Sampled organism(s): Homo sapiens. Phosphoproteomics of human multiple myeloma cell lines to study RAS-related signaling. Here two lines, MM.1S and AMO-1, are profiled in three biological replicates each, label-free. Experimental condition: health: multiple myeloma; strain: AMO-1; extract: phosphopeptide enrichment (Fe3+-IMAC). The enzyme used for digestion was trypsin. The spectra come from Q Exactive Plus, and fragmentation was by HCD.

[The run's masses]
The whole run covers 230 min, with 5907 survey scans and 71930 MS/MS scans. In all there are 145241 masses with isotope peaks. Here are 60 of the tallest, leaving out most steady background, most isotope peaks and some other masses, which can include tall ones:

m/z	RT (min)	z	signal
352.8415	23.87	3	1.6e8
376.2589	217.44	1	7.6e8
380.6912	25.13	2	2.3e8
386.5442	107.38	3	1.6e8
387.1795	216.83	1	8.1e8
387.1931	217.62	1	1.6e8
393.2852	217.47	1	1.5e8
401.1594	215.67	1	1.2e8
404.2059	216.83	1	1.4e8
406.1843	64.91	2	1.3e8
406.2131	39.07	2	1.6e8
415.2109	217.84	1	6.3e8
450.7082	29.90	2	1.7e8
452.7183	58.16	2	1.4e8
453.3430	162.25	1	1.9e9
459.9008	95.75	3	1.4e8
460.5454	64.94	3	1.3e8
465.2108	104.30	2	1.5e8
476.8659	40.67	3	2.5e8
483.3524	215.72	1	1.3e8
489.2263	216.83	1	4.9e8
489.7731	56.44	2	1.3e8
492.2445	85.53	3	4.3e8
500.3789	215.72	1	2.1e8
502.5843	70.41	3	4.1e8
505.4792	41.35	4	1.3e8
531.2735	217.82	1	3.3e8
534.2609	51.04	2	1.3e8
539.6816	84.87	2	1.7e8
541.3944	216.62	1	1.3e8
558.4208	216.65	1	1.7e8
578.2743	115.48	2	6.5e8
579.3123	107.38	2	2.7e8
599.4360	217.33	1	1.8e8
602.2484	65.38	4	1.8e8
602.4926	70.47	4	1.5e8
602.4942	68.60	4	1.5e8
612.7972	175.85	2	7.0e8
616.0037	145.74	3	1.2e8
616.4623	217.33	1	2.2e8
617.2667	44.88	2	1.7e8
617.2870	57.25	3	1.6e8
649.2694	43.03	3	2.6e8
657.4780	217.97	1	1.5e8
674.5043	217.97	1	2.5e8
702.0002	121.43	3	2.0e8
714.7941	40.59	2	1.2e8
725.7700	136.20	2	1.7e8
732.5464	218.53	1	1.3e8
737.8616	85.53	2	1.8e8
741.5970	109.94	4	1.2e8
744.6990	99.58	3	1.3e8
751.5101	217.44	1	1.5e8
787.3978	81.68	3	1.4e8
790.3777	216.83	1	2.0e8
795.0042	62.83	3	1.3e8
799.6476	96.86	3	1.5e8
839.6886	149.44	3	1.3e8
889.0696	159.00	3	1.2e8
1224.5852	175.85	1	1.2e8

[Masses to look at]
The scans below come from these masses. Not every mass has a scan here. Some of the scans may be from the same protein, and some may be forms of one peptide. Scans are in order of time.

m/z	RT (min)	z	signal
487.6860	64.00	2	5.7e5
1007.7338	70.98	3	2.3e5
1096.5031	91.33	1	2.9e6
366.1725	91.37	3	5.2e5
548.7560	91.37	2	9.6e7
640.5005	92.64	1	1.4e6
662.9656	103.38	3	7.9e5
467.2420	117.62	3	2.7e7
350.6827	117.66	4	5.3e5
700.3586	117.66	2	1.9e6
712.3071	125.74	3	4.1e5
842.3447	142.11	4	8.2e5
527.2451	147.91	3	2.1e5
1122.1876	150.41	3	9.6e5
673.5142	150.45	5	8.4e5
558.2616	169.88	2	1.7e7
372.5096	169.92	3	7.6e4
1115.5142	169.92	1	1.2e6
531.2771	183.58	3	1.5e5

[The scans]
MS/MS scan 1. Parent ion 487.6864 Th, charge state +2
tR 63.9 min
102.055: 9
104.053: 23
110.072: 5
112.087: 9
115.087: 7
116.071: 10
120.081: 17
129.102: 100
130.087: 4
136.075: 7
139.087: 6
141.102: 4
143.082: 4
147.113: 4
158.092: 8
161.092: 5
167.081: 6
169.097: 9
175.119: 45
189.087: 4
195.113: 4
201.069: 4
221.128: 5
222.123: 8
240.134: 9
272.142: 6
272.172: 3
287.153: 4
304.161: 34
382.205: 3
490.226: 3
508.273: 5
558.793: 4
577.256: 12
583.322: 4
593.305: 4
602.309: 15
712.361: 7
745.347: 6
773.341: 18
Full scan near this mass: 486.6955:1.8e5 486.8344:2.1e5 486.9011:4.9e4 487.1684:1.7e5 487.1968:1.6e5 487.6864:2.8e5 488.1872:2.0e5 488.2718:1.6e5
Interpreted peaks: 102.055 is imm(E); 104.053 is imm(M); 112.087 is imm(R-NH3); 158.092 is y1-NH3; 175.119 is y1; 201.069 is b2-H3PO4; 304.161 is y2; 490.226 is y4; 577.256 is y5; 745.347 is y7-H3PO4
Possible sequences:
1. MS(ph)VSADER - high, 99%

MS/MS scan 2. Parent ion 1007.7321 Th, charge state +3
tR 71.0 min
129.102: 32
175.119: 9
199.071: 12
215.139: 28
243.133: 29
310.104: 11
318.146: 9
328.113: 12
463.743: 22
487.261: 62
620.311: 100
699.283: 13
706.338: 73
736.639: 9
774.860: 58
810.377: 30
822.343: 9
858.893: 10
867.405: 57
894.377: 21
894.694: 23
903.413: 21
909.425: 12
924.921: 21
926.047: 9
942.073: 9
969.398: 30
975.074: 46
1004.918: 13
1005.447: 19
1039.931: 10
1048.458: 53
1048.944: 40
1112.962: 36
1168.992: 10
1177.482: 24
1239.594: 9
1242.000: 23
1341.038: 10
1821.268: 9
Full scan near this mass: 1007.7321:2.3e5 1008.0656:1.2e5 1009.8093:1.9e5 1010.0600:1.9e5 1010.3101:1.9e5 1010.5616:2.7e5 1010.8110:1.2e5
Interpreted peaks: 175.119 is y1; 215.139 is a2; 243.133 is b2; 463.743 is y8(2+); 487.261 is y4; 620.311 is y11(2+); 699.283 is b6-H3PO4; 706.338 is y13(2+); 774.860 is y14(2+); 810.377 is y15(2+); 858.893 is y16-NH3(2+); 867.405 is y16(2+); 924.921 is y17(2+); 975.074 is precursor-H3PO4(3+); 1004.918 is y18(2+); 1039.931 is y19-NH3(2+); 1048.458 is y19(2+); 1112.962 is y20(2+); 1168.992 is y21-NH3(2+); 1177.482 is y21(2+); 1242.000 is y22(2+); 1341.038 is y24-H3PO4(2+)
Possible sequences:
1. IET(ph)DEEESC(cam)DNAHGDANQPARDSQPR - high, 99%

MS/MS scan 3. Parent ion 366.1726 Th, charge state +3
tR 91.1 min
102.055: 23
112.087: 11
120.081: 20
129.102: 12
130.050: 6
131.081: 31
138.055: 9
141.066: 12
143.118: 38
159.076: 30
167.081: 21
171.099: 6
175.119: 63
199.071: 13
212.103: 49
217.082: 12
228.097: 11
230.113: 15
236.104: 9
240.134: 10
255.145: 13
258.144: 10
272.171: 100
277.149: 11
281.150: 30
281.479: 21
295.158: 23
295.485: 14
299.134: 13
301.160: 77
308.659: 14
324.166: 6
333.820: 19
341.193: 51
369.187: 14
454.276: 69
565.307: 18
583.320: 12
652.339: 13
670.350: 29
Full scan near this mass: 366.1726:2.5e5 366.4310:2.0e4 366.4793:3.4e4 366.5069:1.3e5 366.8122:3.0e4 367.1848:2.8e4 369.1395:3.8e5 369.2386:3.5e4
Interpreted peaks: 102.055 is imm(E); 112.087 is imm(R-NH3); 131.081 is a2; 141.066 is b2-H2O; 159.076 is b2; 171.099 is y3-H3PO4(2+); 175.119 is y1; 199.071 is int(SE-H2O); 212.103 is b3-H2O; 217.082 is int(SE); 230.113 is b3; 240.134 is int(SAV-H2O); 255.145 is y2-NH3; 258.144 is int(SAV); 272.171 is y2; 341.193 is y3-H3PO4; 454.276 is y4-H3PO4; 583.320 is y5-H3PO4; 670.350 is y6-H3PO4
Possible sequences:
1. ASAVSELS(ph)PR - high, 99%

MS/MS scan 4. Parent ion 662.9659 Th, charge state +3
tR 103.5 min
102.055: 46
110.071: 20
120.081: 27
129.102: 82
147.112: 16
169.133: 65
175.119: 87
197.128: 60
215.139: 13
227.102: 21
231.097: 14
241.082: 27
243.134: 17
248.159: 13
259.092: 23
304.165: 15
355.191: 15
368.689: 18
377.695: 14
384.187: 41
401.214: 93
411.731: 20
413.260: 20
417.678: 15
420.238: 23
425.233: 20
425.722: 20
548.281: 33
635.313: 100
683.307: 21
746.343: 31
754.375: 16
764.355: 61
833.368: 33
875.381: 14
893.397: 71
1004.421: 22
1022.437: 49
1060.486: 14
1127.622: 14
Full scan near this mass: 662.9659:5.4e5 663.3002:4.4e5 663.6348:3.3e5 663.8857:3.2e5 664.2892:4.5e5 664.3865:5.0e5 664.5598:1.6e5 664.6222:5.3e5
Interpreted peaks: 102.055 is imm(E); 120.081 is imm(F); 175.119 is y1; 215.139 is int(EL-CO); 227.102 is int(PE); 231.097 is int(EE-CO); 241.082 is int(EE-H2O); 243.134 is int(EL); 259.092 is int(EE); 304.165 is y2; 377.695 is b6-H3PO4(2+); 384.187 is y3-NH3; 401.214 is y3; 413.260 is b3; 417.678 is b6-H2O(2+); 548.281 is y4; 635.313 is y5; 746.343 is y6-H2O; 754.375 is b6-H3PO4; 764.355 is y6; 833.368 is b13-H2O(2+); 875.381 is y7-H2O; 893.397 is y7; 1004.421 is y8-H2O; 1022.437 is y8
Possible sequences:
1. QRKT(ph)EELEEESFPER - high, 99%

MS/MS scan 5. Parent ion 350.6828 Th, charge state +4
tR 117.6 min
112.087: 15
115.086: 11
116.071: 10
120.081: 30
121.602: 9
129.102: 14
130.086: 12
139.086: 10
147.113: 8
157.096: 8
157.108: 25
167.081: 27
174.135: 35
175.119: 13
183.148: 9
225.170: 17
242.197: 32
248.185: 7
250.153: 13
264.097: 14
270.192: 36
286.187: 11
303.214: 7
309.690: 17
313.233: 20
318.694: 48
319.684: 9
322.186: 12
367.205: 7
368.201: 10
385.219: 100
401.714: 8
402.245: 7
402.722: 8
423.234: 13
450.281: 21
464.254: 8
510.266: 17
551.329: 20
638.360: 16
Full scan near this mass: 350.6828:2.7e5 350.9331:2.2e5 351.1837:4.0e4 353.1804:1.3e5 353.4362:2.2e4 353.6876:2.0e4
Interpreted peaks: 112.087 is imm(R-NH3); 120.081 is imm(F); 129.102 is y1-H2O; 130.086 is y1-NH3; 147.113 is y1; 242.197 is a2; 270.192 is b2; 286.187 is y2-NH3; 303.214 is y2; 319.684 is y5(2+); 367.205 is b3-H2O; 385.219 is b3; 402.722 is y7-H3PO4(2+); 450.281 is y3; 551.329 is y4; 638.360 is y5
Possible sequences:
1. RIDIS(ph)PSTFRK - high, 99%

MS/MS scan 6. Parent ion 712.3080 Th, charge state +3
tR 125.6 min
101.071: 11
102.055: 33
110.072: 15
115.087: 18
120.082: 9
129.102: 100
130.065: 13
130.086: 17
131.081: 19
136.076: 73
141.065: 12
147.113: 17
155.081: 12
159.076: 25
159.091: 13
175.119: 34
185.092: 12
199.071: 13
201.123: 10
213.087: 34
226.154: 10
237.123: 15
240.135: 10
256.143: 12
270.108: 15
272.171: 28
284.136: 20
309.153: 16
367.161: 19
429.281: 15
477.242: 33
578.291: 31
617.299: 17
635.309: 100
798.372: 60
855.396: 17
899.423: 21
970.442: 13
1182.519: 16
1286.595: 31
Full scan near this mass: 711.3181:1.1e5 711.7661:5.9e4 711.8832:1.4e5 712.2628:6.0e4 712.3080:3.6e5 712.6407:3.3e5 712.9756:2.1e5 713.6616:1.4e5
Interpreted peaks: 102.055 is imm(E); 131.081 is a2; 136.076 is imm(Y); 141.065 is b2-H2O; 159.076 is b2; 159.091 is imm(W); 175.119 is y1; 185.092 is int(PD-CO); 213.087 is int(PD); 226.154 is int(KP); 256.143 is int(PW-CO); 270.108 is b3-H2O; 284.136 is int(PW); 309.153 is y7-H2O(2+); 477.242 is y5; 578.291 is y6; 617.299 is y7-H2O; 635.309 is y7; 798.372 is y8; 855.396 is b8-H3PO4; 899.423 is y9; 970.442 is y10; 1182.519 is y12
Possible sequences:
1. ASESS(ph)KPWPDATYGTGSASR - low, 45%
2. ASES(ph)SKPWPDATYGTGSASR - very low, 30%
3. AS(ph)ESSKPWPDATYGTGSASR - very low, 10%
The fragments leave the site open.

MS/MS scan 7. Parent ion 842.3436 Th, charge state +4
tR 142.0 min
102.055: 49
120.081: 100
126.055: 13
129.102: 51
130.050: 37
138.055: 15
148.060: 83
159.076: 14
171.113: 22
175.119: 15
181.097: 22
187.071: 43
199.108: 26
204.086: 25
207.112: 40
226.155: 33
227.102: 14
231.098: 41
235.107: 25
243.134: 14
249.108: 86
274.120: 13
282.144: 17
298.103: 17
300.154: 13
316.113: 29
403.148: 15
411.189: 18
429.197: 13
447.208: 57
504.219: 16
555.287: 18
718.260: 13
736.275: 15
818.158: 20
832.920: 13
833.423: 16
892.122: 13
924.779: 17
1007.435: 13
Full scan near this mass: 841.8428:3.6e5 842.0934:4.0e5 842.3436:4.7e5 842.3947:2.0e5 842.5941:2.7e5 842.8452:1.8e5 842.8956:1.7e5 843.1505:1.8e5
Interpreted peaks: 102.055 is imm(E); 120.081 is imm(F); 130.050 is y1-H2O; 148.060 is y1; 159.076 is int(GT); 171.113 is int(PT-CO); 181.097 is int(PT-H2O); 187.071 is int(GE); 199.108 is int(PT); 207.112 is a2; 231.098 is y2-H2O; 235.107 is b2; 243.134 is int(EI); 249.108 is y2; 274.120 is b3-H2O; 282.144 is int(GEI-H2O); 298.103 is int(GEE-H2O); 300.154 is int(GEI); 316.113 is int(GEE); 403.148 is int(SGEE); 429.197 is y4-H2O; 447.208 is y4; 718.260 is b7-H2O; 736.275 is b7
Possible sequences:
1. FSGEEGEIEDDES(ph)GTENREEKDNIQPTTE as its M+2 isotope - very low, 35%
2. FSGEEGEIEDDESGT(ph)ENREEKDNIQPTTE as its M+2 isotope - very low, 10%
3. FSGEEGEIEDDES(ph)GTENREEKDN(deam)IQPTTE as its M+1 isotope - very low, 5%
4. FSGEEGEIEDDES(ph)GTEN(deam)REEKDNIQPTTE as its M+1 isotope - very low, 5%

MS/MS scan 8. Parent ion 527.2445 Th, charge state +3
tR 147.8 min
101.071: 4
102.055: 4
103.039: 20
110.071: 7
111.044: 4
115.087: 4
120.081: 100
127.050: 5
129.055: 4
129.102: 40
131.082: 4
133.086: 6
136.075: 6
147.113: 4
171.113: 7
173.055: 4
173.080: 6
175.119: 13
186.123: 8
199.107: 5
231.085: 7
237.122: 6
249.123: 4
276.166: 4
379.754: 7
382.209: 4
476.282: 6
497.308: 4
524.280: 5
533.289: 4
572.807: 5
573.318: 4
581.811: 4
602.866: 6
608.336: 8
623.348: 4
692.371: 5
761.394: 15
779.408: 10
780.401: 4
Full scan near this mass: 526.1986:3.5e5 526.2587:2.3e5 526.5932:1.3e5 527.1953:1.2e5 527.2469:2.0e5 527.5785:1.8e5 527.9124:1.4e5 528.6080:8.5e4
Interpreted peaks: 120.081 is imm(F); 171.113 is int(PT-CO); 173.055 is b2; 175.119 is y1; 186.123 is y3-H2O(2+); 199.107 is int(PT); 276.166 is y2; 476.282 is y4; 533.289 is y10-H3PO4(2+); 581.811 is y11-H3PO4(2+); 623.348 is y5; 692.371 is y6-H3PO4; 779.408 is y7-H3PO4
Possible sequences:
1. GDFPTGKSS(ph)FSITR - medium, 80%
2. GDFPTGKS(ph)SFSITR - very low, 15%
The fragments leave the site open.

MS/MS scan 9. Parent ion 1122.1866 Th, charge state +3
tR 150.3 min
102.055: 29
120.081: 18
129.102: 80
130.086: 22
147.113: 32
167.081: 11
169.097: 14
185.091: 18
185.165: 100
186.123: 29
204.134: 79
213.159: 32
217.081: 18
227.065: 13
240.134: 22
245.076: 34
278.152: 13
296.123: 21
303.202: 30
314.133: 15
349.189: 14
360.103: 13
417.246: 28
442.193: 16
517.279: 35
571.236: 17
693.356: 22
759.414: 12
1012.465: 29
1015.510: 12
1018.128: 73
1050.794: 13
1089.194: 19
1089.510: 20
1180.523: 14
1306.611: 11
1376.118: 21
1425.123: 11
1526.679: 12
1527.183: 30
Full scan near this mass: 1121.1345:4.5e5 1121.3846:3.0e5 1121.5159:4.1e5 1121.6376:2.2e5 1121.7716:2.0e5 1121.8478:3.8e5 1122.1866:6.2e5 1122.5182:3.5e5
Interpreted peaks: 102.055 is imm(E); 120.081 is imm(F); 129.102 is y1-H2O; 130.086 is y1-NH3; 147.113 is y1; 185.165 is a2; 186.123 is y2-H2O; 204.134 is y2; 213.159 is b2; 296.123 is int(PSE-H2O); 303.202 is y3; 314.133 is int(PSE); 417.246 is y4; 442.193 is int(PSEQ); 571.236 is int(PSEQE); 693.356 is y6; 1050.794 is y26(3+)
Possible sequences:
1. VLPSEQESTKKPYRIES(ph)DEEEDFENVGK as its M+2 isotope - low, 60%
2. VLPSEQES(ph)TKKPYRIESDEEEDFENVGK as its M+2 isotope - very low, 15%
3. VLPS(ph)EQESTKKPYRIESDEEEDFENVGK as its M+2 isotope - very low, 10%
4. VLPSEQEST(ph)KKPYRIESDEEEDFENVGK as its M+2 isotope - very low, 5%
The fragments leave the site open.

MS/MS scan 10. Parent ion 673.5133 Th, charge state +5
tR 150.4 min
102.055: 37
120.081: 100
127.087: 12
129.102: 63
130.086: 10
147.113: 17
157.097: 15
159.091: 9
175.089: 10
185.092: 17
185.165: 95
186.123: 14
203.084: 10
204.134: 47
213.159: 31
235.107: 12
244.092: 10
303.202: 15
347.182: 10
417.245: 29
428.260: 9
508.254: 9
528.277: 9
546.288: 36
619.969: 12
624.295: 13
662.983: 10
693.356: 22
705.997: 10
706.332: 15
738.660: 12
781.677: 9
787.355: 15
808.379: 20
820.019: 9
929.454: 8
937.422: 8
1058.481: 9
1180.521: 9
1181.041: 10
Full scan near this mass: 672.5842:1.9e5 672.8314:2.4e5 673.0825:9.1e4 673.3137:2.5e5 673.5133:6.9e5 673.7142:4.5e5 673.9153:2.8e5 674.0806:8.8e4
Interpreted peaks: 102.055 is imm(E); 120.081 is imm(F); 129.102 is y1-H2O; 130.086 is y1-NH3; 147.113 is y1; 157.097 is int(VG); 185.165 is a2; 186.123 is y2-H2O; 204.134 is y2; 213.159 is b2; 244.092 is int(EN); 303.202 is y3; 347.182 is y6(2+); 417.245 is y4; 528.277 is y5-H2O; 546.288 is y5; 693.356 is y6; 808.379 is y7; 937.422 is y8
Possible sequences:
1. VLPS(ph)EQESTKKPYRIESDEEEDFENVGK as its M+1 isotope - very low, 25%
2. VLPSEQESTKKPYRIES(ph)DEEEDFENVGK as its M+1 isotope - very low, 25%
3. VLPSEQES(ph)TKKPYRIESDEEEDFENVGK as its M+1 isotope - very low, 25%
4. VLPSEQEST(ph)KKPYRIESDEEEDFENVGK as its M+1 isotope - very low, 10%
The fragments leave the site open.

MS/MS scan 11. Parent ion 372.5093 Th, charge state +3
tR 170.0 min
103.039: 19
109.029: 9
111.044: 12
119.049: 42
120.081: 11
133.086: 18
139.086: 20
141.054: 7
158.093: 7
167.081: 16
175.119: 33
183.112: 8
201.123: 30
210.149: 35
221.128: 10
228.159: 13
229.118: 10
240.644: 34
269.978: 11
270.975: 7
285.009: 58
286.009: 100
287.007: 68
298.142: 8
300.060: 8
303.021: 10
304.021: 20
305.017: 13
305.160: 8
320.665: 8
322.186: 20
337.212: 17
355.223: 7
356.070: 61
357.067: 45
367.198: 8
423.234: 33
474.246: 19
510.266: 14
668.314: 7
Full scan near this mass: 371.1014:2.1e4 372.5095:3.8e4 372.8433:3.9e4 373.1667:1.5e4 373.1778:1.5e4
Interpreted peaks: 120.081 is imm(F); 158.093 is y1-NH3; 175.119 is y1; 201.123 is a2; 229.118 is b2; 305.160 is y2-NH3; 322.186 is y2; 423.234 is y3; 510.266 is y4
Possible sequences:
1. IDIS(ph)PSTFR - high, 98%

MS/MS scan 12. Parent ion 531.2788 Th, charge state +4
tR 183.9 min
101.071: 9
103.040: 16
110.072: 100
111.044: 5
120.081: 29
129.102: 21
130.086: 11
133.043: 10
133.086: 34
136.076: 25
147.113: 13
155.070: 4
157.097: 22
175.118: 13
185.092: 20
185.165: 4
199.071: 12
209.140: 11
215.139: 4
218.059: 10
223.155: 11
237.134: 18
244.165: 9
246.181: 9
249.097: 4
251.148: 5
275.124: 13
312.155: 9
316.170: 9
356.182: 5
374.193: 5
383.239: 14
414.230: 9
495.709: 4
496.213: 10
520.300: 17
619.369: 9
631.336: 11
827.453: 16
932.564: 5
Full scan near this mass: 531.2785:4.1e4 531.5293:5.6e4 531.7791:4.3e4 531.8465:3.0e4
Interpreted peaks: 101.071 is imm(Q); 110.072 is imm(H); 120.081 is imm(F); 129.102 is y1-H2O; 130.086 is y1-NH3; 147.113 is y1; 157.097 is a2; 185.092 is b2; 209.140 is int(VH-CO); 215.139 is int(TI); 223.155 is int(HI-CO); 237.134 is int(VH); 246.181 is y2; 251.148 is int(HI); 275.124 is int(HH); 374.193 is int(VHH); 383.239 is y3; 520.300 is y4; 619.369 is y5; 932.564 is y8
Possible sequences:
1. SPS(ph)ELFAQHIVTIVHHVK - medium, 70%
2. S(ph)PSELFAQHIVTIVHHVK - very low, 15%
3. SPSELFAQHIVT(ph)IVHHVK - very low, 5%
The fragments leave the site open.

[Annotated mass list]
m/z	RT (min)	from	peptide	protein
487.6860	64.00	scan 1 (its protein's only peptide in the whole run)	MS(ph)VSADER	ZBTB1 (rests on one peptide)
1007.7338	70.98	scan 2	IET(ph)DEEESC(cam)DNAHGDANQPARDSQPR	RSF1
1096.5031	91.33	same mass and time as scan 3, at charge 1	ASAVSELS(ph)PR	THRAP3
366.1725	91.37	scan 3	ASAVSELS(ph)PR	THRAP3
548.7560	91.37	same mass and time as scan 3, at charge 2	ASAVSELS(ph)PR	THRAP3
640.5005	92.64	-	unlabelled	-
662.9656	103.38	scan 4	QRKT(ph)EELEEESFPER	THRAP3
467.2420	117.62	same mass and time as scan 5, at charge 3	RIDIS(ph)PSTFRK	THRAP3
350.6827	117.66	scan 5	RIDIS(ph)PSTFRK	THRAP3
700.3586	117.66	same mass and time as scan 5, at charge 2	RIDIS(ph)PSTFRK	THRAP3
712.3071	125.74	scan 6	ASESS(ph)KPWPDATYGTGSASR (site uncertain)	THRAP3
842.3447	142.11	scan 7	FSGEEGEIEDDES(ph)GTENREEKDNIQPTTE as its M+2 isotope (only a guess)	THRAP3, if the peptide is right
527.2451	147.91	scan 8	GDFPTGKSS(ph)FSITR (site uncertain)	THRAP3
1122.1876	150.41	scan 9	VLPSEQESTKKPYRIES(ph)DEEEDFENVGK as its M+2 isotope (site uncertain)	RSF1
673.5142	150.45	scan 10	VLPS(ph)EQESTKKPYRIESDEEEDFENVGK as its M+1 isotope (site uncertain)	RSF1
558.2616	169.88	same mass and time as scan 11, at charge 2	IDIS(ph)PSTFR	THRAP3
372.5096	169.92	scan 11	IDIS(ph)PSTFR	THRAP3
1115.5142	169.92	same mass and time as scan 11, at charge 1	IDIS(ph)PSTFR	THRAP3
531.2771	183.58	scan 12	SPS(ph)ELFAQHIVTIVHHVK (site uncertain)	THRAP3

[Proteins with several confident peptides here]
- Scans 2, 9 and 10: 2 peptides of Remodeling and spacing factor 1 (RSF1, Q96T23). These scans cover residues 1303-1356 of its 1441 residues.
- Scans 3, 4, 5, 6, 8, 11 and 12: 7 peptides of Thyroid hormone receptor-associated protein 3 (THRAP3, Q9Y2W1). These scans cover residues 216-245, 484-498, 552-565, 622-639 and 678-688 of its 955 residues. Scan 7 may belong here too.